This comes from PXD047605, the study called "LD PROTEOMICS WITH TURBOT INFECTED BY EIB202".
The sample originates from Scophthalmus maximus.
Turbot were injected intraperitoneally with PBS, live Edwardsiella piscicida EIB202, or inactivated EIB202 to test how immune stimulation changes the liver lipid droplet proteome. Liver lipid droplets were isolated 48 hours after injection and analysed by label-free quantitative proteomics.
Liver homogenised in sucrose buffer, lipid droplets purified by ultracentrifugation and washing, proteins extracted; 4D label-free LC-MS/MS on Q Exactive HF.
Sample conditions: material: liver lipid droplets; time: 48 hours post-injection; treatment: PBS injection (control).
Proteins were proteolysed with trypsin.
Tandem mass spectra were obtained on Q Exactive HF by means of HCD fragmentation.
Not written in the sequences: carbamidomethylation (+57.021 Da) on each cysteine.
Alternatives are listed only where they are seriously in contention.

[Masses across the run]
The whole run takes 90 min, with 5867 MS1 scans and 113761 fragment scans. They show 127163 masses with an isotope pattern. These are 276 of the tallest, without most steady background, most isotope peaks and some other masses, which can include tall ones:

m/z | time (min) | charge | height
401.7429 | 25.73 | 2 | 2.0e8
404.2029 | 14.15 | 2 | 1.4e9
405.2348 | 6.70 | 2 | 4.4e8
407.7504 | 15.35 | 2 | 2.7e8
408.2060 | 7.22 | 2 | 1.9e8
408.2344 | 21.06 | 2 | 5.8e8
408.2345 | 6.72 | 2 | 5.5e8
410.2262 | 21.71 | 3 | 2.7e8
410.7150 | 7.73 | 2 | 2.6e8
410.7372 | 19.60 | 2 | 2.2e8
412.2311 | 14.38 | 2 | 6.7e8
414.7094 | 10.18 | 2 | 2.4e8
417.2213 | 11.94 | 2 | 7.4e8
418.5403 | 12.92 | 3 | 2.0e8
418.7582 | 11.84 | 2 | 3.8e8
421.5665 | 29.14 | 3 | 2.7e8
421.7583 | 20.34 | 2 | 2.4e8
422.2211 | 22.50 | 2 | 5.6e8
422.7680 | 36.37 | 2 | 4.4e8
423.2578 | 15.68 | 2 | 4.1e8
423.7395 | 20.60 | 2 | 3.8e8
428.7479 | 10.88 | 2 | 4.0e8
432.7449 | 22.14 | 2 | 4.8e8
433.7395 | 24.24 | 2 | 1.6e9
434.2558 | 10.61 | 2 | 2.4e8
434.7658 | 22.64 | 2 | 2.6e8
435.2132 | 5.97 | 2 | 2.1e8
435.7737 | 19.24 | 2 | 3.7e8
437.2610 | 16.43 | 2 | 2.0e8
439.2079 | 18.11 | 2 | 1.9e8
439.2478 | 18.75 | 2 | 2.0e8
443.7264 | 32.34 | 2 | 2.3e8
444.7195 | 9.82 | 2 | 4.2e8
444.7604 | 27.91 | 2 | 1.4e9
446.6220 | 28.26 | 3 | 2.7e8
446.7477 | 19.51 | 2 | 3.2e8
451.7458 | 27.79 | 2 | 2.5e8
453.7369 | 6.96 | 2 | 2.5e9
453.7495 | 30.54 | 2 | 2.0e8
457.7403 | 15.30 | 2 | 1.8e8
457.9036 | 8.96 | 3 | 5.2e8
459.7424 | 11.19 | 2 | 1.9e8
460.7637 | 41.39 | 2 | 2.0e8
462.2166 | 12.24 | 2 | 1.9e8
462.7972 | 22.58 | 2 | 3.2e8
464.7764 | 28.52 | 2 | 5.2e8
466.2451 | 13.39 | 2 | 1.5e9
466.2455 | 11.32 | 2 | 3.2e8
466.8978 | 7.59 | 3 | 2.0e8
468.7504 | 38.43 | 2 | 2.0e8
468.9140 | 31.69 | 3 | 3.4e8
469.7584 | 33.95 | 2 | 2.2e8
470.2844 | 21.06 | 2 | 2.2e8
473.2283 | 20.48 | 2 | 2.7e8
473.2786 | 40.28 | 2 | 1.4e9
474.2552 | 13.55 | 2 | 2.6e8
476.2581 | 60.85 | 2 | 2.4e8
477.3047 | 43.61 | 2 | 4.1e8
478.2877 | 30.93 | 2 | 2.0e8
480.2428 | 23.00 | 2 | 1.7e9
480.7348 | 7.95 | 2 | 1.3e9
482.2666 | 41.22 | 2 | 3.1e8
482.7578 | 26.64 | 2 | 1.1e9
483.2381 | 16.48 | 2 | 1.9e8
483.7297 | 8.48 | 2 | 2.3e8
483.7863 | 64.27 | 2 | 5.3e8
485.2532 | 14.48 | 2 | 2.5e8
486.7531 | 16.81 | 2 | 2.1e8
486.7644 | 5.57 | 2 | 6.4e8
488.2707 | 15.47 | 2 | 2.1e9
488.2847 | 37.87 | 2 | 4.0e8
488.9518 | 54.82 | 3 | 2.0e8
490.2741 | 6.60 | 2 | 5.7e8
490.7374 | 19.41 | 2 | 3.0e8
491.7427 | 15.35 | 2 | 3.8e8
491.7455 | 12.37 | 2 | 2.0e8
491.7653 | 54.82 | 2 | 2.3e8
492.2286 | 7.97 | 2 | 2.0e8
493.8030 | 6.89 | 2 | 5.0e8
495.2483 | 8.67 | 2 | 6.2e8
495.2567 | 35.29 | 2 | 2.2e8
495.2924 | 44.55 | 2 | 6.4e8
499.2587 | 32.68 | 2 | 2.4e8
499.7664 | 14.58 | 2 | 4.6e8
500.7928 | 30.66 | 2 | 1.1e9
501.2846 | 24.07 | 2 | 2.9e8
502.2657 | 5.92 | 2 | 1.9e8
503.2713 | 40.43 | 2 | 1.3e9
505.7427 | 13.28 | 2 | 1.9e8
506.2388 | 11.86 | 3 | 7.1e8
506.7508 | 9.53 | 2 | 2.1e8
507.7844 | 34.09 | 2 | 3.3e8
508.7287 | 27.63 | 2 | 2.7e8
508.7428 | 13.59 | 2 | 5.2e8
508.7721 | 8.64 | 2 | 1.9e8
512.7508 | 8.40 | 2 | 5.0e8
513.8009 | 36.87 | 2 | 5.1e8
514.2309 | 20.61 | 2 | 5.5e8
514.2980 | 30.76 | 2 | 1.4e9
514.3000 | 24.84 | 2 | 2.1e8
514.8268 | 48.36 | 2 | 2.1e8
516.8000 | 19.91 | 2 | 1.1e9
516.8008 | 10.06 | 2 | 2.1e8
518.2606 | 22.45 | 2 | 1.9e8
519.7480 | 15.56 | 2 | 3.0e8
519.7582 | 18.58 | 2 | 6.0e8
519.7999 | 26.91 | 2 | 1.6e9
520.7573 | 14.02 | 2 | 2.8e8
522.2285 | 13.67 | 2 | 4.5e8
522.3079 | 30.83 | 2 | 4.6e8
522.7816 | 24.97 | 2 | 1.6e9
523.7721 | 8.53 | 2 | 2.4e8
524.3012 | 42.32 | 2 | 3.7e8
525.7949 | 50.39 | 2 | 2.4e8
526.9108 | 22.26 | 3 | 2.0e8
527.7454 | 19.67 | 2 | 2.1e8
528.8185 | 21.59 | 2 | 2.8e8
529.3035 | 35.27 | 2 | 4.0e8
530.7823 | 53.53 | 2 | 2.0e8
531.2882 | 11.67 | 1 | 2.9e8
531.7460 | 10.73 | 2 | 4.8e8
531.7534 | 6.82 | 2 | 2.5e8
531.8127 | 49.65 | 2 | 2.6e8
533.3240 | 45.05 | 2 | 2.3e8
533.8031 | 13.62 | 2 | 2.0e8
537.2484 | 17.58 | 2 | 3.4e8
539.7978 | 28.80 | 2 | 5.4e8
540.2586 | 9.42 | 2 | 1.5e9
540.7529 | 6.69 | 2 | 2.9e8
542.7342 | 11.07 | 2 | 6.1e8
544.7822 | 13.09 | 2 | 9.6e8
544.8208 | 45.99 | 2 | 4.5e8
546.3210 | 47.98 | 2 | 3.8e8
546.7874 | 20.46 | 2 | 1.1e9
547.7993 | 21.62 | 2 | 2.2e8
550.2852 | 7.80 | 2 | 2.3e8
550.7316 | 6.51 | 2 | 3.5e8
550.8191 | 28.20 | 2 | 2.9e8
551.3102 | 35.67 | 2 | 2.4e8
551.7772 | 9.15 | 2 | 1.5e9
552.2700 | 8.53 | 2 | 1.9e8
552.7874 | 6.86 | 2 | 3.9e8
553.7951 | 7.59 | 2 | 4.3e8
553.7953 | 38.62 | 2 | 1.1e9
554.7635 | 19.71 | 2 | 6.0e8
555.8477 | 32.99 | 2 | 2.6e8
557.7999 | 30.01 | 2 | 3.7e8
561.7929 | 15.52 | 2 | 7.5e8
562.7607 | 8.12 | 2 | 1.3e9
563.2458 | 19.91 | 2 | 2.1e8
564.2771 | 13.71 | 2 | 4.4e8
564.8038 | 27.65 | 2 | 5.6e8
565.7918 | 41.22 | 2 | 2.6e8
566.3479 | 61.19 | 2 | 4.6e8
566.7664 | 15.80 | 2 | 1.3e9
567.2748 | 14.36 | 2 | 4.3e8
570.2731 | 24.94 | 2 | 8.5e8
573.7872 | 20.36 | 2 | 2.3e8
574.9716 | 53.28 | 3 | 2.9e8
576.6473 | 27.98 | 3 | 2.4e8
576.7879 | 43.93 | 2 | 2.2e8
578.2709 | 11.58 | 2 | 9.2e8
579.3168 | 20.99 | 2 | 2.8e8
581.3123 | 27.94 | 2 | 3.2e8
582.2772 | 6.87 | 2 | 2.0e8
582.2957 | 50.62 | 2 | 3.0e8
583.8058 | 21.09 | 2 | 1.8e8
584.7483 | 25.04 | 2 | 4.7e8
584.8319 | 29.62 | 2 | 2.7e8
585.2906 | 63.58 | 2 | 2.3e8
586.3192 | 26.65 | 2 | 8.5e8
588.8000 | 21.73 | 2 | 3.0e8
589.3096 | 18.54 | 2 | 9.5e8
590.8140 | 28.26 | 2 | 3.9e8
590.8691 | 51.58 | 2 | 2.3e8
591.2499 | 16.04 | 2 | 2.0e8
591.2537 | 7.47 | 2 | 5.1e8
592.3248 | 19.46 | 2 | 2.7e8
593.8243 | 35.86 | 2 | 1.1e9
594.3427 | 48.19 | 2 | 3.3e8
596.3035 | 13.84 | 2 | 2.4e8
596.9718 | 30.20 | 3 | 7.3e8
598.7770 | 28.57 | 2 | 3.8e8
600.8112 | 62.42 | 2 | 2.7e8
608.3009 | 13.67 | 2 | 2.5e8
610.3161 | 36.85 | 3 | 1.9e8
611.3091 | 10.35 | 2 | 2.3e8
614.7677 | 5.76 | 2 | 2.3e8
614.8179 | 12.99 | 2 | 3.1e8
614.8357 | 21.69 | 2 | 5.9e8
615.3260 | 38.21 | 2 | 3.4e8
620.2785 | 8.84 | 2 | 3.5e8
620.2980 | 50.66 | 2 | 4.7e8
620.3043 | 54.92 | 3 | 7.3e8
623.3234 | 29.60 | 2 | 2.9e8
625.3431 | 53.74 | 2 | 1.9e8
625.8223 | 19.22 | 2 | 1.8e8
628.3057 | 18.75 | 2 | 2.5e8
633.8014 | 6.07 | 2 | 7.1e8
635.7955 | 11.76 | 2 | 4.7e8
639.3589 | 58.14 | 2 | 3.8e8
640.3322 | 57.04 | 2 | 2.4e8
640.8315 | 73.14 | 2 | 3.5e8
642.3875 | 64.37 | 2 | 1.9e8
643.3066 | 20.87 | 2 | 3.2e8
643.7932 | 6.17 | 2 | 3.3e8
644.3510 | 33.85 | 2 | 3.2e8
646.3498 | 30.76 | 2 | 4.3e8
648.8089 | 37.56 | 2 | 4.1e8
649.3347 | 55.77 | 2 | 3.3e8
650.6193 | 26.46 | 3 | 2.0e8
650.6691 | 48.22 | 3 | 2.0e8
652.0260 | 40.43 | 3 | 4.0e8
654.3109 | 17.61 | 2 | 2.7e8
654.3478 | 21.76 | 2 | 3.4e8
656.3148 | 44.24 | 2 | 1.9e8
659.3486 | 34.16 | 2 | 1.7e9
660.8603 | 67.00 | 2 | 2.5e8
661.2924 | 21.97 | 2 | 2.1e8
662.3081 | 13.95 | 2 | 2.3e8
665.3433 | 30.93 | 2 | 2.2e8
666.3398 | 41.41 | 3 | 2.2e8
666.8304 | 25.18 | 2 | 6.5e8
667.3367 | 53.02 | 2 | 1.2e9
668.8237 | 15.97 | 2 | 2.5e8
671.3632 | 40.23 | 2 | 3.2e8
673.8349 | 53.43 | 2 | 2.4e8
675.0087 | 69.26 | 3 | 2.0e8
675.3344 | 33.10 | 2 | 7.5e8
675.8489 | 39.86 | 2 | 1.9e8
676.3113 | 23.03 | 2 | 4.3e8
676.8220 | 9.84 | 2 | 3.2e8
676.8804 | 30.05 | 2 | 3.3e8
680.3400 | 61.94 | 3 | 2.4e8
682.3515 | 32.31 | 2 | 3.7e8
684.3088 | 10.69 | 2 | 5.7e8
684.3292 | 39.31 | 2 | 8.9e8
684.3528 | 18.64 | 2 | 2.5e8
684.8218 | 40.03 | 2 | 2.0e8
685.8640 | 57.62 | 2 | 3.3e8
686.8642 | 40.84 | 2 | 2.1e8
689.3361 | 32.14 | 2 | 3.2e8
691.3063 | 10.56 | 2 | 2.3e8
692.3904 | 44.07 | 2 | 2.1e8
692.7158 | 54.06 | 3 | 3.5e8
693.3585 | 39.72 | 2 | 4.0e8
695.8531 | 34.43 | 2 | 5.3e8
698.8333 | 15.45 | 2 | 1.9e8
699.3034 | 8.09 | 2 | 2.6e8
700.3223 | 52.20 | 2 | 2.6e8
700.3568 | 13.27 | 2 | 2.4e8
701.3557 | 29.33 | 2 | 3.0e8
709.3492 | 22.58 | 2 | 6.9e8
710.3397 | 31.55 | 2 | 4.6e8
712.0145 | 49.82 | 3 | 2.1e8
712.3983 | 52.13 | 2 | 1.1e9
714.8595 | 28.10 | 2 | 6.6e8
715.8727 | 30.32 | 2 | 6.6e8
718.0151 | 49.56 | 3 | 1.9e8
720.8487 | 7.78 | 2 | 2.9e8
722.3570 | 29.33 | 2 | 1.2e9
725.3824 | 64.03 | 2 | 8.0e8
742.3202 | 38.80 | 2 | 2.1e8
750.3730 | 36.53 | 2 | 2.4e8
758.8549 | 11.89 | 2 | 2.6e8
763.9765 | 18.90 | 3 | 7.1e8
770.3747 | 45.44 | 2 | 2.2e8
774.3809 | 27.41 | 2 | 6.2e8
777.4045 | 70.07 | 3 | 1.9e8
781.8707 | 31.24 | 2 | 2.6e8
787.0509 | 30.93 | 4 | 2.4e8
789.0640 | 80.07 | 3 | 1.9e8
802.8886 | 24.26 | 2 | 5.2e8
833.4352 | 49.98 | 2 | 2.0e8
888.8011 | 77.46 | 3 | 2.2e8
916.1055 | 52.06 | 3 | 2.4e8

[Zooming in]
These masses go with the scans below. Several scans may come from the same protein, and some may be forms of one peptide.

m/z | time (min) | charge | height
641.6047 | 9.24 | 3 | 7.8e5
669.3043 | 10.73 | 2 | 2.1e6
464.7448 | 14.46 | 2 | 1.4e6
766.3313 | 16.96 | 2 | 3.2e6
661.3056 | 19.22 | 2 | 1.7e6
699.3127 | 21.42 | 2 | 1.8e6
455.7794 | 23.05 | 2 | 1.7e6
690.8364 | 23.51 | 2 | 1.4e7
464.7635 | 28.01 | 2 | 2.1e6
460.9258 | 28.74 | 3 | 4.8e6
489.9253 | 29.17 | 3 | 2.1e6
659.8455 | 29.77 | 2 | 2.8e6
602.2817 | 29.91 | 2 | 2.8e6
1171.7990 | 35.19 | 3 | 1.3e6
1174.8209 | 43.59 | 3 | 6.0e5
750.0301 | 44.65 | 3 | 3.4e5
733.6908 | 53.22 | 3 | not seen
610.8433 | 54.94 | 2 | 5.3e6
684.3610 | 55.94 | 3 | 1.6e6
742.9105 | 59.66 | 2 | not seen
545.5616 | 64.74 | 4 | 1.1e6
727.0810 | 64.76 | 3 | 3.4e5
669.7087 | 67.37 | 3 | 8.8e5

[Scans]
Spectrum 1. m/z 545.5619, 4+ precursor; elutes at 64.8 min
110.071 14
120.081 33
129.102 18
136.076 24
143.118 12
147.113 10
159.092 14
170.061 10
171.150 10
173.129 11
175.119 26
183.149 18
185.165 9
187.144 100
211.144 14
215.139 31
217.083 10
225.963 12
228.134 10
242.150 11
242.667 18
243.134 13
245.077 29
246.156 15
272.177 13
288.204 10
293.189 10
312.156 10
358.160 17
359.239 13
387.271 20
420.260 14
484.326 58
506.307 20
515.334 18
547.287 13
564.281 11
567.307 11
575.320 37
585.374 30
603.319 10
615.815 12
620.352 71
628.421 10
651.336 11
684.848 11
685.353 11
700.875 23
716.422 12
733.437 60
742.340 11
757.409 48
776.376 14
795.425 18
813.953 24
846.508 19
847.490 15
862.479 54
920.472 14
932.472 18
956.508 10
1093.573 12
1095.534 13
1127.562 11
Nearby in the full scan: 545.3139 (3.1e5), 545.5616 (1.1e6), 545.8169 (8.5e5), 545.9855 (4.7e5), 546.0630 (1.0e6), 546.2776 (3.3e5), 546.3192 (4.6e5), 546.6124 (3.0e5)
Match: TLAGLPLLVAHHDDEIPVLR
ID confidence: 99%
Protein: Eukaryotic translation initiation factor 5B (SMAX5B_002147, A0A2U9AV25)
Assignments:
m/z 175.119: y1
m/z 288.204: y2
m/z 387.271: y3
m/z 484.326: y4
m/z 242.667: y4++
m/z 956.508: y8
m/z 1093.573: y9
m/z 547.287: y9++
m/z 615.815: y10++
m/z 651.336: y11++
m/z 700.875: y12++
m/z 757.409: y13++
m/z 813.953: y14++
m/z 862.479: y15++
m/z 575.320: y15+++
m/z 215.139: b2
m/z 187.144: a2
m/z 183.149: internal-LP-CO
m/z 211.144: internal-LP
m/z 242.150: internal-LAG
m/z 243.134: internal-EI
m/z 110.071: Imm-H
Probably mixed in: EDILNFLAR [z=2] - b2 245.077, y2 246.156, b3 358.160, y3 359.239, y4 506.307, y5 620.352, y6 733.437

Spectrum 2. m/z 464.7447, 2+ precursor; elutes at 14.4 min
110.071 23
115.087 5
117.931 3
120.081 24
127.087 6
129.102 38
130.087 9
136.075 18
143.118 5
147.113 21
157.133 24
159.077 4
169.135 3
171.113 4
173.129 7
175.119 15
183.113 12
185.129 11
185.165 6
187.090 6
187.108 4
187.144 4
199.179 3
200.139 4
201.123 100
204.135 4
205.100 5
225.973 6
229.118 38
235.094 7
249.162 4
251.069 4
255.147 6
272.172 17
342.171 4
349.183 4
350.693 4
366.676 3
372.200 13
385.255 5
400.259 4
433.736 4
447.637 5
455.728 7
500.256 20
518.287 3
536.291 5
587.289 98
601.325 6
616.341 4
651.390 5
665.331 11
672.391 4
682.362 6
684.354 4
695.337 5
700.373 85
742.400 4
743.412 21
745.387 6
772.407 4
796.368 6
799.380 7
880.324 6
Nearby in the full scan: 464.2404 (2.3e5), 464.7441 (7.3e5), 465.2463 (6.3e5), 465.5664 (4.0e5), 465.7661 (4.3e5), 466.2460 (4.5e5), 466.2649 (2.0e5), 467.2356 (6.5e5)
Match: DLLSNNPR
ID confidence: 80%
Not ruled out: none of these (20%)
Protein: DNA-directed RNA polymerase II subunit RPB3 (POLR2C, A0A8D2ZMH5), if the peptide is right
Assignments:
m/z 175.119: y1
m/z 272.172: y2
m/z 500.256: y4
m/z 587.289: y5
m/z 700.373: y6
m/z 350.693: y6++
m/z 229.118: b2
m/z 255.147: y2-NH3
m/z 682.362: y6-H2O
m/z 201.123: a2

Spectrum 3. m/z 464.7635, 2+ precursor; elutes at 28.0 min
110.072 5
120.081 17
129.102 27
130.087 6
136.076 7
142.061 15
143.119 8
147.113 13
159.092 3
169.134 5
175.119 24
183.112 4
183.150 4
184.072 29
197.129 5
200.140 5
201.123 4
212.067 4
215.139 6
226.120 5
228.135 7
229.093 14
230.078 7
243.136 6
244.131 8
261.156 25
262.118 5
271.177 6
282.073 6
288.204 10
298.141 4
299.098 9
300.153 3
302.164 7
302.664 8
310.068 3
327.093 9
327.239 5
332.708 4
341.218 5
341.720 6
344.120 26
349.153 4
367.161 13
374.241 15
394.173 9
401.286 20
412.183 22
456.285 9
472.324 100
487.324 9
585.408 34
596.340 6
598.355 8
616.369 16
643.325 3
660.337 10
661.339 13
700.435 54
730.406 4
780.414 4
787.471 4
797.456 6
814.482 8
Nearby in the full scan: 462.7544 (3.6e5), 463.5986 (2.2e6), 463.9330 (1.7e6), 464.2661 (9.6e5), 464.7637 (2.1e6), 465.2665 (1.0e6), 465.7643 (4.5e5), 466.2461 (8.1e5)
Match: NNVNLLNK
ID confidence: 99%
Protein: receptor protein serine/threonine kinase (BMPR2, A0A8D3DM65)
Assignments:
m/z 147.113: y1
m/z 261.156: y2
m/z 374.241: y3
m/z 487.324: y4
m/z 700.435: y6
m/z 814.482: y7
m/z 229.093: b2
m/z 129.102: y1-H2O
m/z 130.087: y1-NH3
m/z 244.131: y2-NH3
m/z 797.456: y7-NH3
m/z 212.067: b2-NH3
m/z 341.218: internal-NLL

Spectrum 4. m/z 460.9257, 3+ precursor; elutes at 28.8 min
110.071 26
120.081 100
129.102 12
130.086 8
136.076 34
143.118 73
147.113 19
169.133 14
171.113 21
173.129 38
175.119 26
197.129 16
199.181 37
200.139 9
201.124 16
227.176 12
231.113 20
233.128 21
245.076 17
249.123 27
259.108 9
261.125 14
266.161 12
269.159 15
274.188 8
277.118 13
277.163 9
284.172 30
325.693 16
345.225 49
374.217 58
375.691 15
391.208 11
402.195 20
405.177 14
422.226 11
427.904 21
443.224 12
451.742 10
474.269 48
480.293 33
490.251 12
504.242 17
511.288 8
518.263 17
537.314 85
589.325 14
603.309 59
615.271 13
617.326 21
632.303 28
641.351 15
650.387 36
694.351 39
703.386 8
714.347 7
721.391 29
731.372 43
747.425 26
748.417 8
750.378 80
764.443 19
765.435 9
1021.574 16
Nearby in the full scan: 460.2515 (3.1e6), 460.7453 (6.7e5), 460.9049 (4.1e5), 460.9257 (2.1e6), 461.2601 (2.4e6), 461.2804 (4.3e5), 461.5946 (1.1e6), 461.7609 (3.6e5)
Match: VPYSGINIGPVHK
ID confidence: 99%
Protein: Eukaryotic translation initiation factor 5B (SMAX5B_002147, A0A2U9AV25)
Assignments:
m/z 147.113: y1
m/z 284.172: y2
m/z 480.293: y4
m/z 537.314: y5
m/z 269.159: y5++
m/z 650.387: y6
m/z 764.443: y7
m/z 1021.574: y10
m/z 511.288: y10++
m/z 641.351: y12++
m/z 427.904: y12+++
m/z 197.129: b2
m/z 504.242: b5
m/z 617.326: b6
m/z 731.372: b7
m/z 129.102: y1-H2O
m/z 130.086: y1-NH3
m/z 266.161: y2-H2O
m/z 747.425: y7-NH3
m/z 374.217: y7-NH3++
m/z 714.347: b7-NH3
m/z 169.133: a2
m/z 391.208: internal-GPVH
m/z 405.177: internal-PYSG
m/z 518.263: internal-PYSGI
m/z 632.303: internal-PYSGIN
m/z 110.071: Imm-H
m/z 136.076: Imm-Y

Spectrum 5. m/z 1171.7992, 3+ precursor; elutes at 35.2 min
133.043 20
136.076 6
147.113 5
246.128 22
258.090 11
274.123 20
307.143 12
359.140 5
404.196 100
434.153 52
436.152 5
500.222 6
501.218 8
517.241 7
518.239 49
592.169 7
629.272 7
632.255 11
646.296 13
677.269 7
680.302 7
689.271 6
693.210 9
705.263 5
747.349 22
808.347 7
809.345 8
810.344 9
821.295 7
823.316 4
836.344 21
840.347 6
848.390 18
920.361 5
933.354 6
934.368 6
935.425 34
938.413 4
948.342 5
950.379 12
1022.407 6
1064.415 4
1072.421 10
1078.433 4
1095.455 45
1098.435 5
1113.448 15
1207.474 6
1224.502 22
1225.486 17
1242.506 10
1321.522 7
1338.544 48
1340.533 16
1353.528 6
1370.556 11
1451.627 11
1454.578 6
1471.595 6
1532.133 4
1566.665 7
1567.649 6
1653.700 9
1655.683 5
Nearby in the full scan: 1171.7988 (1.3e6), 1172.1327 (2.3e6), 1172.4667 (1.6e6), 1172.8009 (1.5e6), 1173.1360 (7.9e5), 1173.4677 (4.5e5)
Match: CLCPTGFNYEQTN[Deamidated]GGCSDINECSTTQNPCK
ID confidence: 80%
Not ruled out: CLCPTGFNYEQTNGGCSDINECSTTQNPCK at M+1 (5%)
The 1 Da shift has two readings: isotope or deamidation.
Protein: Fibrillin-1 (SMAX5B_012734, A0A2U9BBN6)
Assignments, assuming the first:
m/z 147.113: y1
m/z 307.143: y2
m/z 404.196: y3
m/z 518.239: y4
m/z 646.296: y5
m/z 747.349: y6
m/z 848.390: y7
m/z 935.425: y8
m/z 1095.455: y9
m/z 1224.502: y10
m/z 1338.544: y11
m/z 1451.627: y12
m/z 1566.665: y13
m/z 1653.700: y14
m/z 1072.421: y19++
m/z 274.123: b2
m/z 434.153: b3
m/z 632.255: b5
m/z 689.271: b6
m/z 836.344: b7
m/z 950.379: b8
m/z 1113.448: b9
m/z 1242.506: b10
m/z 1370.556: b11
m/z 1471.595: b12
m/z 501.218: y4-NH3
m/z 629.272: y5-NH3
m/z 1078.433: y9-NH3
m/z 1207.474: y10-NH3
m/z 1321.522: y11-NH3
m/z 933.354: b8-NH3
m/z 1353.528: b11-NH3
m/z 1454.578: b12-NH3
m/z 133.043: a1
m/z 246.128: a2
m/z 808.347: a7
m/z 258.090: internal-CP
m/z 359.140: internal-CPT
m/z 517.241: internal-PTGFN
m/z 680.302: internal-PTGFNY
m/z 136.076: Imm-Y

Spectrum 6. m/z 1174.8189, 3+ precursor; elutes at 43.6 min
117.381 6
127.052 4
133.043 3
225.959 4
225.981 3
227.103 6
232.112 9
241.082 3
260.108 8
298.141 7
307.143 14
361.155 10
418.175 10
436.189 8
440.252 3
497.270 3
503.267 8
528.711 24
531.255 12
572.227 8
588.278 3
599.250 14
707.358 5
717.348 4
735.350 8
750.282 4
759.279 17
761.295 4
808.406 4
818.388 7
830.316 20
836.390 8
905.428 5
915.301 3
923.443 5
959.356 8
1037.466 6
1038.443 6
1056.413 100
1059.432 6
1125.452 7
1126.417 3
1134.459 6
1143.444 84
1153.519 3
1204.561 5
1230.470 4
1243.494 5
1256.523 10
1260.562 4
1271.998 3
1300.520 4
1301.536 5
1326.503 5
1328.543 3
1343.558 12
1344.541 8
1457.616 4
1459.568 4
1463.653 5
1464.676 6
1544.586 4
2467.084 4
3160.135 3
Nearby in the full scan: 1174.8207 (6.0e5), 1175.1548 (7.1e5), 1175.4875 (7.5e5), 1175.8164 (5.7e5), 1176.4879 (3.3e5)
Match: CVTGLGFTSGGPSGGQGGEEDDNSLSPEACYECK
ID confidence: 99%
Protein: Fibrillin-1 (SMAX5B_012734, A0A2U9BBN6)
Assignments:
m/z 307.143: y2
m/z 436.189: y3
m/z 599.250: y4
m/z 759.279: y5
m/z 830.316: y6
m/z 959.356: y7
m/z 1056.413: y8
m/z 528.711: y8++
m/z 1143.444: y9
m/z 572.227: y9++
m/z 1256.523: y10
m/z 1343.558: y11
m/z 1457.616: y12
m/z 1243.494: y23++
m/z 1271.998: y24++
m/z 1300.520: y25++
m/z 260.108: b2
m/z 361.155: b3
m/z 418.175: b4
m/z 531.255: b5
m/z 588.278: b6
m/z 735.350: b7
m/z 836.390: b8
m/z 923.443: b9
m/z 1037.466: b11
m/z 1463.653: b16
m/z 1125.452: y9-H2O
m/z 1126.417: y9-NH3
m/z 1459.568: y28-NH3++
m/z 717.348: b7-H2O
m/z 818.388: b8-H2O
m/z 905.428: b9-H2O
m/z 1260.562: b14-H2O
m/z 133.043: a1
m/z 232.112: a2
m/z 503.267: a5
m/z 707.358: a7
m/z 808.406: a8
m/z 227.103: internal-PE
m/z 298.141: internal-PEA

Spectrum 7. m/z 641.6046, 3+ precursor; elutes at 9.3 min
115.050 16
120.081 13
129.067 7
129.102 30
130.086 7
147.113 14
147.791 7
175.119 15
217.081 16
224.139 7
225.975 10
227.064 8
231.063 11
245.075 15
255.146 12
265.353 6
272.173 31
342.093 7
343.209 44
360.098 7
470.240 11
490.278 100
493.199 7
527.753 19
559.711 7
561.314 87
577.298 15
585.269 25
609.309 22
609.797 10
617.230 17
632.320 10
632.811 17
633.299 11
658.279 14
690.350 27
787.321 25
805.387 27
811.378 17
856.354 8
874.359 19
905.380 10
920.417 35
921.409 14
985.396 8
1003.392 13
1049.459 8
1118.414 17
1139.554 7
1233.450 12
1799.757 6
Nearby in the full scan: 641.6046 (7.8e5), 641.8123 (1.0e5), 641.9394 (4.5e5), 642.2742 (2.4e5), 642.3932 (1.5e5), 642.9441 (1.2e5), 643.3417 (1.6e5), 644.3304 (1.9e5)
Match: GGGGGKEDESEDDEAFAPR
ID confidence: 99%
Protein: Eukaryotic translation initiation factor 5B (SMAX5B_002147, A0A2U9AV25)
Assignments:
m/z 175.119: y1
m/z 272.173: y2
m/z 343.209: y3
m/z 490.278: y4
m/z 561.314: y5
m/z 690.350: y6
m/z 805.387: y7
m/z 920.417: y8
m/z 1049.459: y9
m/z 115.050: b2
m/z 658.279: b8
m/z 787.321: b9
m/z 874.359: b10
m/z 1003.392: b11
m/z 1118.414: b12
m/z 559.711: b12++
m/z 1233.450: b13
m/z 617.230: b13++
m/z 255.146: y2-NH3
m/z 856.354: b10-H2O
m/z 985.396: b11-H2O
m/z 493.199: b11-H2O++
m/z 217.081: internal-ES
m/z 227.064: internal-ED-H2O
m/z 231.063: internal-DD
m/z 245.075: internal-ED
m/z 120.081: Imm-F

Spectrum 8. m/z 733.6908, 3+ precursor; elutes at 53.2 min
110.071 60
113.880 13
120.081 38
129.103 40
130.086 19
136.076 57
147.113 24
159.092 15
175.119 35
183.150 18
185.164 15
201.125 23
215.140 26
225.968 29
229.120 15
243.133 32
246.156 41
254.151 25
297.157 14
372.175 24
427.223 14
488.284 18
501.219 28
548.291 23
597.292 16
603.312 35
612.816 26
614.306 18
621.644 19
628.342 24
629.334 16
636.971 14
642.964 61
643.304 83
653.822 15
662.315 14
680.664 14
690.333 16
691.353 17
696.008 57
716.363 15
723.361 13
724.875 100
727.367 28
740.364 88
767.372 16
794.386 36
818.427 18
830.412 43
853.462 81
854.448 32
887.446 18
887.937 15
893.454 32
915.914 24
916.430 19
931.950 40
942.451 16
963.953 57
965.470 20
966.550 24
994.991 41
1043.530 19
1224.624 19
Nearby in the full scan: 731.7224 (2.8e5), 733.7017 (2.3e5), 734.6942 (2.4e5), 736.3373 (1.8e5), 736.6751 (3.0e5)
Match: no confident match

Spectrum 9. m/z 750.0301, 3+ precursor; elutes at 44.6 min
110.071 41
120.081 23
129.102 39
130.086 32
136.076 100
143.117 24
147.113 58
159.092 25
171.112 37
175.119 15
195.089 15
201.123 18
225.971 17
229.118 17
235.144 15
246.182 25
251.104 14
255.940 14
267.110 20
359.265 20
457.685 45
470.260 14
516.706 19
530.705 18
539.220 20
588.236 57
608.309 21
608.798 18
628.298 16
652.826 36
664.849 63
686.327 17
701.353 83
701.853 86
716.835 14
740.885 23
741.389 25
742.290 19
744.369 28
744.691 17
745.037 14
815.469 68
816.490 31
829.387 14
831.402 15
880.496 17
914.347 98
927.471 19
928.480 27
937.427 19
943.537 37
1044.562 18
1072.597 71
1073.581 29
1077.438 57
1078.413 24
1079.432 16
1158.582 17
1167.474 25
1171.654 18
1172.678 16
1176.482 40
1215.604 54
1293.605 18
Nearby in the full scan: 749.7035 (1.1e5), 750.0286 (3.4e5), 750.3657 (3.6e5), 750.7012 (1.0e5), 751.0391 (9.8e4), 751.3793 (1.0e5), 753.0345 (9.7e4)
Match: SRDNDPNDYVEQDDILLVK
ID confidence: 90%
Protein: DNA-directed RNA polymerase II subunit RPB3 (POLR2C, A0A8D2ZMH5)
Assignments:
m/z 147.113: y1
m/z 246.182: y2
m/z 359.265: y3
m/z 943.537: y8
m/z 1072.597: y9
m/z 1171.654: y10
m/z 588.236: b5
m/z 914.347: b8
m/z 457.685: b8++
m/z 1077.438: b9
m/z 539.220: b9++
m/z 1176.482: b10
m/z 129.102: y1-H2O
m/z 130.086: y1-NH3
m/z 530.705: b9-NH3++
m/z 136.076: Imm-Y

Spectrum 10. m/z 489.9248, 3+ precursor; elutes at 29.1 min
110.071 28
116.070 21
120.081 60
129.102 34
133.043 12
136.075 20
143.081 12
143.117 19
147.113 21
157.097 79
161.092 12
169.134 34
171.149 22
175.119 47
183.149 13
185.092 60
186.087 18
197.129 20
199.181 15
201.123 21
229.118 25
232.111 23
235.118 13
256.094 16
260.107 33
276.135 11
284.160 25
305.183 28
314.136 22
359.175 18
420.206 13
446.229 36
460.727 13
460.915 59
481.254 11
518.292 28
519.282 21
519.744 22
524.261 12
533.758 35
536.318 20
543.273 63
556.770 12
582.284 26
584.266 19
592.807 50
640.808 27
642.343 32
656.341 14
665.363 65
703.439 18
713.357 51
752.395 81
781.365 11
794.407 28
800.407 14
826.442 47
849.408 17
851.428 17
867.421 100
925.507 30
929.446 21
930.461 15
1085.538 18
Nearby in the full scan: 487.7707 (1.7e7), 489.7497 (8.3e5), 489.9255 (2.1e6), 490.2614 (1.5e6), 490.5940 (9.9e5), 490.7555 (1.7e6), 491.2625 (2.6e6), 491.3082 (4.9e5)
Match: SPVVCVLGHVDTGK
ID confidence: 99%
Protein: Eukaryotic translation initiation factor 5B (SMAX5B_002147, A0A2U9AV25)
Assignments:
m/z 147.113: y1
m/z 305.183: y3
m/z 420.206: y4
m/z 519.282: y5
m/z 656.341: y6
m/z 713.357: y7
m/z 826.442: y8
m/z 925.507: y9
m/z 1085.538: y10
m/z 543.273: y10++
m/z 592.807: y11++
m/z 642.343: y12++
m/z 460.915: y13+++
m/z 185.092: b2
m/z 284.160: b3
m/z 129.102: y1-H2O
m/z 157.097: a2
m/z 359.175: internal-VVC
m/z 110.071: Imm-H
m/z 133.043: Imm-C(cam)

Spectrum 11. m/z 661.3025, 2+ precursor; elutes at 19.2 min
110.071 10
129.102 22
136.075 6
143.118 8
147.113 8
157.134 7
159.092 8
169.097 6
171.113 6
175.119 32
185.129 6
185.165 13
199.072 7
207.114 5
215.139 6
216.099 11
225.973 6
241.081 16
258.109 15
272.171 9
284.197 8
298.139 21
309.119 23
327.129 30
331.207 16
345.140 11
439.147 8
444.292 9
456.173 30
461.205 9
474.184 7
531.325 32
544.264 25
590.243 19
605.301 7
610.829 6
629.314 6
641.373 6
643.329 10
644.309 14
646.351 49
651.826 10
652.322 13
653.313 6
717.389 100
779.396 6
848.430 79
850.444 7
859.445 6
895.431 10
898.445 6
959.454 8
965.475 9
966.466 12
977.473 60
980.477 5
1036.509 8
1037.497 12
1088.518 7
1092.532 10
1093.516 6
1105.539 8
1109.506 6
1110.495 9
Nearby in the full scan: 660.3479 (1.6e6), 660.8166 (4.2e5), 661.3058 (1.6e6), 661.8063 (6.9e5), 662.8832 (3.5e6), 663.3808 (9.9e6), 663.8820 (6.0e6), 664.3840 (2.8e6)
Match: ESQEMADSLGVR
ID confidence: 90%
Protein: Eukaryotic translation initiation factor 5B (SMAX5B_002147, A0A2U9AV25)
Assignments:
m/z 175.119: y1
m/z 331.207: y3
m/z 444.292: y4
m/z 531.325: y5
m/z 646.351: y6
m/z 717.389: y7
m/z 848.430: y8
m/z 977.473: y9
m/z 1105.539: y10
m/z 345.140: b3
m/z 474.184: b4
m/z 959.454: y9-H2O
m/z 544.264: y10-H2O++
m/z 199.072: b2-H2O
m/z 327.129: b3-H2O
m/z 456.173: b4-H2O
m/z 143.118: internal-LG-CO
m/z 171.113: internal-LG
m/z 216.099: internal-SQ
m/z 258.109: internal-QE

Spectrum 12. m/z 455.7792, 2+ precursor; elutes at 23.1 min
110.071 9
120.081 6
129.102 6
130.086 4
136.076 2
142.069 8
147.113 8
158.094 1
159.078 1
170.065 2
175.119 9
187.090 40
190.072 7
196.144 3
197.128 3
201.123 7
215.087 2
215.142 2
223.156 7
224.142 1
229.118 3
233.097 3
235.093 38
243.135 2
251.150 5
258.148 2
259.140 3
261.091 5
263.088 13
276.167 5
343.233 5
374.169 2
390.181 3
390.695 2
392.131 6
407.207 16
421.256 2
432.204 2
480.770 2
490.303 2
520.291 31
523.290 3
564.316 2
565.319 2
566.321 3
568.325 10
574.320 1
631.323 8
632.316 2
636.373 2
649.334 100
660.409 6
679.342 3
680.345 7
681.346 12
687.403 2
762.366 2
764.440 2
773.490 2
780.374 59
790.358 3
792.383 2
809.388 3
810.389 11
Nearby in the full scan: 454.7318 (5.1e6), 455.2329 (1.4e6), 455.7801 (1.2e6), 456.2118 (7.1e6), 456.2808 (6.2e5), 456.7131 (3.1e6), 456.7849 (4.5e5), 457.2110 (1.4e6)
Match: HIAVFPVK
ID confidence: 90%
Protein: Eukaryotic translation initiation factor 5B (SMAX5B_002147, A0A2U9AV25)
Assignments:
m/z 147.113: y1
m/z 343.233: y3
m/z 490.303: y4
m/z 660.409: y6
m/z 773.490: y7
m/z 251.150: b2
m/z 421.256: b4
m/z 568.325: b5
m/z 764.440: b7
m/z 129.102: y1-H2O
m/z 130.086: y1-NH3
m/z 223.156: a2
m/z 110.071: Imm-H
m/z 120.081: Imm-F
Probably mixed in: MMEIMTR [z=2] - y1 175.119, b2 263.088, y2 276.167, b3 392.131, y3 407.207, y4 520.291, y5 649.334, y6 780.374

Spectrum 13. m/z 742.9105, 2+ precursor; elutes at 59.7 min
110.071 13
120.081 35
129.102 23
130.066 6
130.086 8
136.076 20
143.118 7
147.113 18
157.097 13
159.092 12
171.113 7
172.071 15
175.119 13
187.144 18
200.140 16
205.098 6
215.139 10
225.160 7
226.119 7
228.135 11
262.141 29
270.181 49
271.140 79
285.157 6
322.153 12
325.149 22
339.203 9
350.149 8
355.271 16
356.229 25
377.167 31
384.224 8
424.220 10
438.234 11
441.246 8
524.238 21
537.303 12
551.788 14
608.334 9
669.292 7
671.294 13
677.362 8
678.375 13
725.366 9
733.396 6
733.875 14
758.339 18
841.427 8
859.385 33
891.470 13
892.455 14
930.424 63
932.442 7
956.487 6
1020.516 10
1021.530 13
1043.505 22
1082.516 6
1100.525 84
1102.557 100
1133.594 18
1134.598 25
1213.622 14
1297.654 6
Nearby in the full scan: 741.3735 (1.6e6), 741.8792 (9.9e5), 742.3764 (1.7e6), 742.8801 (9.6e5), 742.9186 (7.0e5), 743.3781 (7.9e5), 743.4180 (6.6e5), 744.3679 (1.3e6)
Match: VGLIPLTSDDIVDK
ID confidence: 90%
Protein: DNA-directed RNA polymerase II subunit RPB3 (POLR2C, A0A8D2ZMH5)
Assignments:
m/z 147.113: y1
m/z 262.141: y2
m/z 1102.557: y10
m/z 551.788: y10++
m/z 608.334: y11++
m/z 157.097: b2
m/z 270.181: b3
m/z 130.086: y1-NH3
m/z 129.102: a2

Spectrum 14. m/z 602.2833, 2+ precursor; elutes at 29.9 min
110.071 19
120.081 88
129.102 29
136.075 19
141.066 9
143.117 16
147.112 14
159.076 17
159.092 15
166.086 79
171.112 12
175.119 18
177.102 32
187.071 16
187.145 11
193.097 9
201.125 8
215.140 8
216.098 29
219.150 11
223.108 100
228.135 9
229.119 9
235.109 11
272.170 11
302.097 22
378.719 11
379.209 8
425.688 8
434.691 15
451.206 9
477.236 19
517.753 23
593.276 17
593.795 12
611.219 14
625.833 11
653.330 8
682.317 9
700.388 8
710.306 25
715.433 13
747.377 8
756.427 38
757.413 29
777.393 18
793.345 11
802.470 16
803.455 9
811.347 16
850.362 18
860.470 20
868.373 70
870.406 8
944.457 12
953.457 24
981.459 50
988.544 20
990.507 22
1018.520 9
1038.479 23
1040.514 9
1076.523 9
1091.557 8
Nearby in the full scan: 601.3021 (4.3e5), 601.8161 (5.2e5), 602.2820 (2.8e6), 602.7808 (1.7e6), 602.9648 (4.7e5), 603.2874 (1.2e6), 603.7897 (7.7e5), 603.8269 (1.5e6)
Match: AGQGHCVTGLGF
ID confidence: 99%
Protein: Fibrillin-1 (SMAX5B_012734, A0A2U9BBN6)
Assignments:
m/z 166.086: y1
m/z 223.108: y2
m/z 451.206: b5
m/z 710.306: b7
m/z 811.347: b8
m/z 868.373: b9
m/z 434.691: b9++
m/z 981.459: b10
m/z 1038.479: b11
m/z 793.345: b8-H2O
m/z 850.362: b9-H2O
m/z 425.688: b9-H2O++
m/z 953.457: a10
m/z 593.276: parent-H2O++
m/z 141.066: internal-TG-H2O
m/z 143.117: internal-GL-CO
m/z 159.076: internal-TG
m/z 171.112: internal-GL
m/z 201.125: internal-VT
m/z 228.135: internal-GLG
m/z 110.071: Imm-H
m/z 120.081: Imm-F

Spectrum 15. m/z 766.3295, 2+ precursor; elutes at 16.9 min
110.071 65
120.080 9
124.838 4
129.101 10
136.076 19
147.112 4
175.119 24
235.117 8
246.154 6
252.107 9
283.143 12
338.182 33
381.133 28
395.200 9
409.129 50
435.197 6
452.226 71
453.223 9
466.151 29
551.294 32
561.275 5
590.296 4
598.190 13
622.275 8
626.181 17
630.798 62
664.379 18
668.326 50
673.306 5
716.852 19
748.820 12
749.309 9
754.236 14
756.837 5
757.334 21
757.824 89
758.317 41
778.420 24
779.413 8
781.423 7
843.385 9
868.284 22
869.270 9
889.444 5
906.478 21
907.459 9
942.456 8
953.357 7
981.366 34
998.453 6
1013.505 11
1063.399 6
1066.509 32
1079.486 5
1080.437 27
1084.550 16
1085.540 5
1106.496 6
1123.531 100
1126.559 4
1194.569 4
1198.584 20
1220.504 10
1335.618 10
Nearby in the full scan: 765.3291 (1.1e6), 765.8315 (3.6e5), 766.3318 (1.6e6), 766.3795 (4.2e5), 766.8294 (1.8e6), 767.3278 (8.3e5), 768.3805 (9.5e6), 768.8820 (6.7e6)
Match: CQ[Ammonia-loss]HGCQNLVGGYR
ID confidence: 75%
Not ruled out: none of these (25%)
Protein: Fibrillin-1 (SMAX5B_012734, A0A2U9BBN6), if the peptide is right
Assignments:
m/z 175.119: y1
m/z 338.182: y2
m/z 395.200: y3
m/z 452.226: y4
m/z 551.294: y5
m/z 664.379: y6
m/z 778.420: y7
m/z 906.478: y8
m/z 1066.509: y9
m/z 1123.531: y10
m/z 630.798: y11++
m/z 409.129: b3
m/z 466.151: b4
m/z 626.181: b5
m/z 754.236: b6
m/z 868.284: b7
m/z 981.366: b8
m/z 1080.437: b9
m/z 435.197: y4-NH3
m/z 889.444: y8-NH3
m/z 1106.496: y10-NH3
m/z 1063.399: b9-NH3
m/z 381.133: a3
m/z 598.190: a5
m/z 110.071: Imm-H
m/z 136.076: Imm-Y

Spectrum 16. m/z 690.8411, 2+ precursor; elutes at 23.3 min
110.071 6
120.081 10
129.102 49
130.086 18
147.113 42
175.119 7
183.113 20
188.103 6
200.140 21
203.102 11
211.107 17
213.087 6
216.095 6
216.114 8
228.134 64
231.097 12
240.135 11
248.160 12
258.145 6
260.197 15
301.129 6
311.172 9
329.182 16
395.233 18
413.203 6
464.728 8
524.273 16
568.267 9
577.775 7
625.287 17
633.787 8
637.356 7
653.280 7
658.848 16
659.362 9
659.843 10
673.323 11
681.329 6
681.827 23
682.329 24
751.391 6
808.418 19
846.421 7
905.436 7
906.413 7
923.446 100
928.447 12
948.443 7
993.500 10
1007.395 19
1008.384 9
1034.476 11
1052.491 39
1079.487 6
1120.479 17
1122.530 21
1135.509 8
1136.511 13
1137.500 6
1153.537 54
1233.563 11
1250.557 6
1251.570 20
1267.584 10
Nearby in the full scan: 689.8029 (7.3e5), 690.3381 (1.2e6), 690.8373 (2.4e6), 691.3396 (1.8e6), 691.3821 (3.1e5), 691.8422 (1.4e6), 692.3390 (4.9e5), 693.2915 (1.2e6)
Match: KEEFNEDDILK at M+1
ID confidence: 98%
Protein: Eukaryotic translation initiation factor 5B (SMAX5B_002147, A0A2U9AV25)
Assignments:
m/z 147.113: y1
m/z 260.197: y2
m/z 846.421: y7
m/z 1122.530: y9
m/z 1251.570: y10
m/z 258.145: b2
m/z 1007.395: b8
m/z 1120.479: b9
m/z 1233.563: b10
m/z 129.102: y1-H2O
m/z 130.086: y1-NH3
m/z 240.135: b2-H2O
m/z 681.329: parent-H2O++
m/z 681.827: parent-NH3++
m/z 120.081: Imm-F
m/z 682.329: parent-NH3++ isotope
Probably mixed in: LNTENGNLEFTK [z=2] - b2 228.134, y2 248.160, b3 329.182, y4 524.273, y5 637.356, y7 808.418

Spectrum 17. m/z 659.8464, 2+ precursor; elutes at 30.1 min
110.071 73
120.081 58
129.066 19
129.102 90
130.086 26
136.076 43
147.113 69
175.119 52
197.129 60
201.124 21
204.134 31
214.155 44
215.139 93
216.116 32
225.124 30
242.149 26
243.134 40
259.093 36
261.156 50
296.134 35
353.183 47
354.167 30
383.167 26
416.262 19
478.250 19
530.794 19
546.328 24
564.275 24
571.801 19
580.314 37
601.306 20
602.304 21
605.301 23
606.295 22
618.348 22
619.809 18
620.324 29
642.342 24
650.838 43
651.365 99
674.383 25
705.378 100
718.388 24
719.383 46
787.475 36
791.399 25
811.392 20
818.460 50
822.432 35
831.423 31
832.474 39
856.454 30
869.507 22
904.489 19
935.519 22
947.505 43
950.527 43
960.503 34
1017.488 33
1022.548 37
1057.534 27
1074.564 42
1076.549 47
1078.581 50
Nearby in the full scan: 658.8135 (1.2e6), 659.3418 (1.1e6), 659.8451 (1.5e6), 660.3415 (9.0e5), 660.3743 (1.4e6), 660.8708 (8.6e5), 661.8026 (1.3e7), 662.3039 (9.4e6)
Match: ELEELSLETQK
ID confidence: 90%
Protein: a variant or close relative of Eukaryotic translation initiation factor 5B (SMAX5B_002147, A0A2U9AV25)
Assignments:
m/z 147.113: y1
m/z 618.348: y5
m/z 705.378: y6
m/z 818.460: y7
m/z 947.505: y8
m/z 1076.549: y9
m/z 243.134: b2
m/z 129.102: y1-H2O
m/z 130.086: y1-NH3
m/z 225.124: b2-H2O
m/z 354.167: b3-H2O
m/z 215.139: a2
m/z 650.838: parent-H2O++
Probably mixed in: GTHSISLDFVNK [z=2] - y2 261.156, b3 296.134, b4 383.167, b8 811.392, y7 822.432, y8 935.519, y9 1022.548, b10 1057.534

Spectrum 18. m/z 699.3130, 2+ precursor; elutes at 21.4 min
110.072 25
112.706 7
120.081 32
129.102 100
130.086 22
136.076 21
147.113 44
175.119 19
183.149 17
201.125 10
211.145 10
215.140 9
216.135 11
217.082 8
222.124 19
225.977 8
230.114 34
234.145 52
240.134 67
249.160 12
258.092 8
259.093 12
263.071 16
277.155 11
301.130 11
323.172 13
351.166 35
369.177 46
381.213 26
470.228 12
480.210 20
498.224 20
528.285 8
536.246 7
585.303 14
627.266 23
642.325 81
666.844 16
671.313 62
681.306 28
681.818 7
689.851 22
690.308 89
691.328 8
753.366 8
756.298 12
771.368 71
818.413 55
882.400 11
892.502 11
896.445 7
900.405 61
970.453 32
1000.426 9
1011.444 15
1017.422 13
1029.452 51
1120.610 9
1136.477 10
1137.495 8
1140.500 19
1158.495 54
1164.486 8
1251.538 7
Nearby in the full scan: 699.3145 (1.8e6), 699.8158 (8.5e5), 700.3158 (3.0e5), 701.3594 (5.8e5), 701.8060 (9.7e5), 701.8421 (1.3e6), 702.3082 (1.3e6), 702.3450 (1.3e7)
Match: [Gln->pyro-Glu]-QKEEEEGGFFSK
ID confidence: 99%
Protein: DnaJ homolog subfamily A member 3, mitochondrial (LOC118313253, A0A8D3BIA7)
Assignments:
m/z 147.113: y1
m/z 234.145: y2
m/z 381.213: y3
m/z 528.285: y4
m/z 585.303: y5
m/z 642.325: y6
m/z 771.368: y7
m/z 900.405: y8
m/z 1029.452: y9
m/z 1158.495: y10
m/z 240.134: b2
m/z 369.177: b3
m/z 498.224: b4
m/z 627.266: b5
m/z 756.298: b6
m/z 1017.422: b9
m/z 1164.486: b10
m/z 129.102: y1-H2O
m/z 130.086: y1-NH3
m/z 216.135: y2-H2O
m/z 753.366: y7-H2O
m/z 882.400: y8-H2O
m/z 1011.444: y9-H2O
m/z 222.124: b2-H2O
m/z 351.166: b3-H2O
m/z 480.210: b4-H2O
m/z 470.228: a4
m/z 690.308: parent-H2O++
m/z 259.093: internal-EE
m/z 120.081: Imm-F

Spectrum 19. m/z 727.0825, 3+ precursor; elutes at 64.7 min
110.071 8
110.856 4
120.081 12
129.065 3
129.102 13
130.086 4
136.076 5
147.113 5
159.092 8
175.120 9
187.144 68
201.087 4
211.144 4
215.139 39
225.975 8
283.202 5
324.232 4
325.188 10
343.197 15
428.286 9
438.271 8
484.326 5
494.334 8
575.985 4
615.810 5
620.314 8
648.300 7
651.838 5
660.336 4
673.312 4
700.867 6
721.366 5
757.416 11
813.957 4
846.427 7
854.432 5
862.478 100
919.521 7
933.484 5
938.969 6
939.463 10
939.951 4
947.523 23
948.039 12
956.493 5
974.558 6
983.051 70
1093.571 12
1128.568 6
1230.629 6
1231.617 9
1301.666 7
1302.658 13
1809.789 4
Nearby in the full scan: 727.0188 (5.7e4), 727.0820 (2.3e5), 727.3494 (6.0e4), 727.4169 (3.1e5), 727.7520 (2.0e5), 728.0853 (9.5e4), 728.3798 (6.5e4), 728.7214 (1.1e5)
Same neutral mass as scan 1, in a different charge state and at about the same time. The peaks in common include scan 1's y4, y8, y9, y10++, y12++, y13++, y14++ and y15++.
Match: TLAGLPLLVAHHDDEIPVLR
ID confidence: 99%
Protein: Eukaryotic translation initiation factor 5B (SMAX5B_002147, A0A2U9AV25)
Assignments:
m/z 175.120: y1
m/z 484.326: y4
m/z 956.493: y8
m/z 1093.571: y9
m/z 1230.629: y10
m/z 615.810: y10++
m/z 1301.666: y11
m/z 700.867: y12++
m/z 757.416: y13++
m/z 813.957: y14++
m/z 862.478: y15++
m/z 947.523: y17++
m/z 983.051: y18++
m/z 215.139: b2
m/z 343.197: b4
m/z 939.463: y8-NH3
m/z 325.188: b4-H2O
m/z 438.271: b5-H2O
m/z 187.144: a2
m/z 129.065: internal-AG
m/z 211.144: internal-LP
m/z 494.334: internal-PLLVA
m/z 110.071: Imm-H

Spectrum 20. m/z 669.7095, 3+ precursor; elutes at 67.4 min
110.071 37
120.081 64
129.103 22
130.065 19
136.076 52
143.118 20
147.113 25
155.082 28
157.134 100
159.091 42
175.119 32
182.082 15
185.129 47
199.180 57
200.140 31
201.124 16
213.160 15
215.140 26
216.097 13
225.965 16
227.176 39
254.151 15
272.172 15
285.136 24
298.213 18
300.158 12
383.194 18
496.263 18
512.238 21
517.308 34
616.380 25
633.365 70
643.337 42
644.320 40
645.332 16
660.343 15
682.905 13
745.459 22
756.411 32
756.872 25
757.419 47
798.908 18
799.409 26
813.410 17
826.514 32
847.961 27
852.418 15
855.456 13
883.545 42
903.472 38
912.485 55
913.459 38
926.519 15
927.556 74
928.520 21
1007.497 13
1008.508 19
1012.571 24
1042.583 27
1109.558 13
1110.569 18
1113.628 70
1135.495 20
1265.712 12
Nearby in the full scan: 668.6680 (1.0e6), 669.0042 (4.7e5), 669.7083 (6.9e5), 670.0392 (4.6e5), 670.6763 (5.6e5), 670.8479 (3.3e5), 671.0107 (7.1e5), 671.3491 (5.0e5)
Match: EGETIIVPGVEGPIVTQIR
ID confidence: 90%
Protein: Eukaryotic translation initiation factor 5B (SMAX5B_002147, A0A2U9AV25)
Assignments:
m/z 175.119: y1
m/z 517.308: y4
m/z 616.380: y5
m/z 826.514: y7
m/z 883.545: y8
m/z 1012.571: y9
m/z 1265.712: y12
m/z 633.365: y12++
m/z 682.905: y13++
m/z 643.337: b6
m/z 512.238: b5-H2O

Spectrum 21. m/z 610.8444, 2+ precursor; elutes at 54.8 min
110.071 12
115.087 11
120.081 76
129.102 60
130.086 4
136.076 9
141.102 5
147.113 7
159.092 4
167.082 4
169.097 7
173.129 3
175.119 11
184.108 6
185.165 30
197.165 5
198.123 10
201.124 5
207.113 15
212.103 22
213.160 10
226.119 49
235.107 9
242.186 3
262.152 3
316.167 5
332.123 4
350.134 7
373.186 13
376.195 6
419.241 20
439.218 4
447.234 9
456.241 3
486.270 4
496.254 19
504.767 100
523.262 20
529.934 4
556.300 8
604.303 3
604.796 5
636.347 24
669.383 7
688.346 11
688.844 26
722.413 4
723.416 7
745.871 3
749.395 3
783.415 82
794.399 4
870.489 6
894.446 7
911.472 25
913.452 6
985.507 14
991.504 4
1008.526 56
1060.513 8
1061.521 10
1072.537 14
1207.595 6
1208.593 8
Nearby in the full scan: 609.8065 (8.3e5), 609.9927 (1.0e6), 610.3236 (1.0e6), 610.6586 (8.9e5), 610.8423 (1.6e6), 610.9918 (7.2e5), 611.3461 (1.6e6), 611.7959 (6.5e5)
Match: VLPQFIFNSR
ID confidence: 99%
Protein: Eukaryotic translation initiation factor 5B (SMAX5B_002147, A0A2U9AV25)
Assignments:
m/z 175.119: y1
m/z 262.152: y2
m/z 376.195: y3
m/z 523.262: y4
m/z 636.347: y5
m/z 783.415: y6
m/z 911.472: y7
m/z 456.241: y7++
m/z 1008.526: y8
m/z 504.767: y8++
m/z 213.160: b2
m/z 894.446: y7-NH3
m/z 447.234: y7-H2O++
m/z 991.504: y8-NH3
m/z 496.254: y8-NH3++
m/z 185.165: a2
m/z 198.123: internal-PQ-CO
m/z 226.119: internal-PQ
m/z 373.186: internal-PQF
m/z 486.270: internal-LPQF
m/z 120.081: Imm-F
Probably mixed in: KIPNPAFFEDLHPFR [z=3] - b2 242.186, y3 419.241, y4 556.300, y5 669.383, y7 913.452, y9 1207.595

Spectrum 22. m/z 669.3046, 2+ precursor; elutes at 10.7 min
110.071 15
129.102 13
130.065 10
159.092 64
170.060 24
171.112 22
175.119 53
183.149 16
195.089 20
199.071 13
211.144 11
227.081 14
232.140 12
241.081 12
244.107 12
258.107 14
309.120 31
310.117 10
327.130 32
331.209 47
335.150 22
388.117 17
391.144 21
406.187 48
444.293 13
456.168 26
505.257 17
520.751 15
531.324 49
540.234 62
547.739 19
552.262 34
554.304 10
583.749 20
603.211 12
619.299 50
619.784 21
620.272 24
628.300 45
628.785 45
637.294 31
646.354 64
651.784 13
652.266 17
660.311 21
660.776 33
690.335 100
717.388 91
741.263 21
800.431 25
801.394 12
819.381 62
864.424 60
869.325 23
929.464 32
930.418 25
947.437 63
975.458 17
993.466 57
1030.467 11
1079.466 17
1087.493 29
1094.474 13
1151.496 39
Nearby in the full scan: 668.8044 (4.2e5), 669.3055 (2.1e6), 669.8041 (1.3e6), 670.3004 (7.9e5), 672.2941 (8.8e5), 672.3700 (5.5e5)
Compared with scan 11, this peptide measures about 16.00 Da heavier. Shared peaks include that scan's y1, y3, y4, y5, y6 and y7. Moved by the same mass: scan 11's y8 to 864.424, y9 to 993.466.
Match: ESQEM[Oxidation]ADSLGVR
ID confidence: 99%
Protein: Eukaryotic translation initiation factor 5B (SMAX5B_002147, A0A2U9AV25)
Assignments:
m/z 175.119: y1
m/z 331.209: y3
m/z 444.293: y4
m/z 531.324: y5
m/z 646.354: y6
m/z 717.388: y7
m/z 864.424: y8
m/z 993.466: y9
m/z 800.431: y8-CH4SO
m/z 929.464: y9-CH4SO
m/z 975.458: y9-H2O
m/z 552.262: y10-H2O++
m/z 199.071: b2-H2O
m/z 327.130: b3-H2O
m/z 456.168: b4-H2O
m/z 603.211: b5-H2O
Probably mixed in: WGM[Oxidation]QEANVACR [z=2] - b2 244.107, y2 335.150, b3 391.144, y3 406.187, y4 505.257, y5 619.299, y6 690.335, y7 819.381, y8 947.437, y9 1094.474, y10 1151.496

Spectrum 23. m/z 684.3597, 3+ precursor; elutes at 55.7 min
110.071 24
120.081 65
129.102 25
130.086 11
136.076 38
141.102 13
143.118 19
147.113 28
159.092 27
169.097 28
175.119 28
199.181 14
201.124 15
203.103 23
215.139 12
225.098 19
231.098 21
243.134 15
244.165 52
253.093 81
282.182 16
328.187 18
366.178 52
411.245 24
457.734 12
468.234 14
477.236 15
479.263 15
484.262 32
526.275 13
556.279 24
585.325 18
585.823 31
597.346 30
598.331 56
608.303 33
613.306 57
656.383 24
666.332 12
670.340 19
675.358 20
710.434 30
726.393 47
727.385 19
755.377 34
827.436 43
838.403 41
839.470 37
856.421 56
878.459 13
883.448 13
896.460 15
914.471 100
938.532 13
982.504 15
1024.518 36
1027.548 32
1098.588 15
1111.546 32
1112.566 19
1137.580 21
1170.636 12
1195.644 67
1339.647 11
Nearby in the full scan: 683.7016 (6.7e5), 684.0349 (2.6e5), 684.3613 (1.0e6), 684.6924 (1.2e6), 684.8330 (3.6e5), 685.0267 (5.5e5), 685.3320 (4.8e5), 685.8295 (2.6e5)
Match: DHILEFTPALSTLSDHVR
ID confidence: 99%
Protein: Fibrillin-1 (SMAX5B_012734, A0A2U9BBN6)
Assignments:
m/z 175.119: y1
m/z 411.245: y3
m/z 526.275: y4
m/z 613.306: y5
m/z 726.393: y6
m/z 827.436: y7
m/z 914.471: y8
m/z 457.734: y8++
m/z 1027.548: y9
m/z 1098.588: y10
m/z 1195.644: y11
m/z 598.331: y11++
m/z 253.093: b2
m/z 366.178: b3
m/z 479.263: b4
m/z 608.303: b5
m/z 755.377: b6
m/z 856.421: b7
m/z 477.236: b8++
m/z 1024.518: b9
m/z 1137.580: b10
m/z 896.460: y8-H2O
m/z 838.403: b7-H2O
m/z 468.234: b8-H2O++
m/z 225.098: a2
m/z 141.102: internal-PA-CO
m/z 169.097: internal-PA
m/z 201.124: internal-LS
m/z 215.139: internal-TL
m/z 243.134: internal-LE
m/z 282.182: internal-PAL
m/z 110.071: Imm-H
m/z 120.081: Imm-F

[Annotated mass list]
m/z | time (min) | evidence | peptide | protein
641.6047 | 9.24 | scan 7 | GGGGGKEDESEDDEAFAPR | Eukaryotic translation initiation factor 5B (A0A2U9AV25)
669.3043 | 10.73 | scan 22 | ESQEM[Oxidation]ADSLGVR | Eukaryotic translation initiation factor 5B (A0A2U9AV25)
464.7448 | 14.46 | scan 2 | DLLSNNPR (uncertain) | POLR2C, if the peptide is right
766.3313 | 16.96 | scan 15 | CQ[Ammonia-loss]HGCQNLVGGYR (uncertain) | Fibrillin-1 (A0A2U9BBN6), if the peptide is right
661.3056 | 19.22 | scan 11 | ESQEMADSLGVR | Eukaryotic translation initiation factor 5B (A0A2U9AV25)
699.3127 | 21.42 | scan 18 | [Gln->pyro-Glu]-QKEEEEGGFFSK | DnaJ homolog subfamily A member 3, mitochondrial (A0A8D3BIA7)
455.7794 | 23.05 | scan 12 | HIAVFPVK | Eukaryotic translation initiation factor 5B (A0A2U9AV25)
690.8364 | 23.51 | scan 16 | KEEFNEDDILK at M+1 | Eukaryotic translation initiation factor 5B (A0A2U9AV25)
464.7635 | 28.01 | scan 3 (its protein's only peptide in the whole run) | NNVNLLNK | BMPR2 (rests on one peptide)
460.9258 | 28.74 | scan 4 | VPYSGINIGPVHK | Eukaryotic translation initiation factor 5B (A0A2U9AV25)
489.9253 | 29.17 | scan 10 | SPVVCVLGHVDTGK | Eukaryotic translation initiation factor 5B (A0A2U9AV25)
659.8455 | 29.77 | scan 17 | ELEELSLETQK | a variant or close relative of Eukaryotic translation initiation factor 5B (A0A2U9AV25)
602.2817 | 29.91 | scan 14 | AGQGHCVTGLGF | Fibrillin-1 (A0A2U9BBN6)
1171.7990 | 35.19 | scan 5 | CLCPTGFNYEQTN[Deamidated]GGCSDINECSTTQNPCK (uncertain) | Fibrillin-1 (A0A2U9BBN6)
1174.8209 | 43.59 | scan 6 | CVTGLGFTSGGPSGGQGGEEDDNSLSPEACYECK | Fibrillin-1 (A0A2U9BBN6)
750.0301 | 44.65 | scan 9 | SRDNDPNDYVEQDDILLVK | POLR2C
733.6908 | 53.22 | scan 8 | unknown | -
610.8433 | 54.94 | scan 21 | VLPQFIFNSR | Eukaryotic translation initiation factor 5B (A0A2U9AV25)
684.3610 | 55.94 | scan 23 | DHILEFTPALSTLSDHVR | Fibrillin-1 (A0A2U9BBN6)
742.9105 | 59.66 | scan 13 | VGLIPLTSDDIVDK | POLR2C
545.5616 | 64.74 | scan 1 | TLAGLPLLVAHHDDEIPVLR | Eukaryotic translation initiation factor 5B (A0A2U9AV25)
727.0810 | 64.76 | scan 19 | TLAGLPLLVAHHDDEIPVLR | Eukaryotic translation initiation factor 5B (A0A2U9AV25)
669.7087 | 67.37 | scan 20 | EGETIIVPGVEGPIVTQIR | Eukaryotic translation initiation factor 5B (A0A2U9AV25)

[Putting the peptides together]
- Scans 1, 4, 7, 10, 11, 12, 16, 17, 19, 20, 21 and 22: 10 peptides of Eukaryotic translation initiation factor 5B (SMAX5B_002147, A0A2U9AV25) or of its close relatives.
- Scans 5, 6, 14 and 23: 4 peptides of Fibrillin-1 (SMAX5B_012734, A0A2U9BBN6). These scans cover residues 2672-2701, 2722-2760 and 2816-2833 of its 2913 residues. Scan 15 may belong here too.
- Scans 9 and 13: 2 peptides of DNA-directed RNA polymerase II subunit RPB3 (POLR2C, A0A8D2ZMH5). These scans cover residues 135-148 and 201-219 of its 342 residues. Scan 2 may belong here too.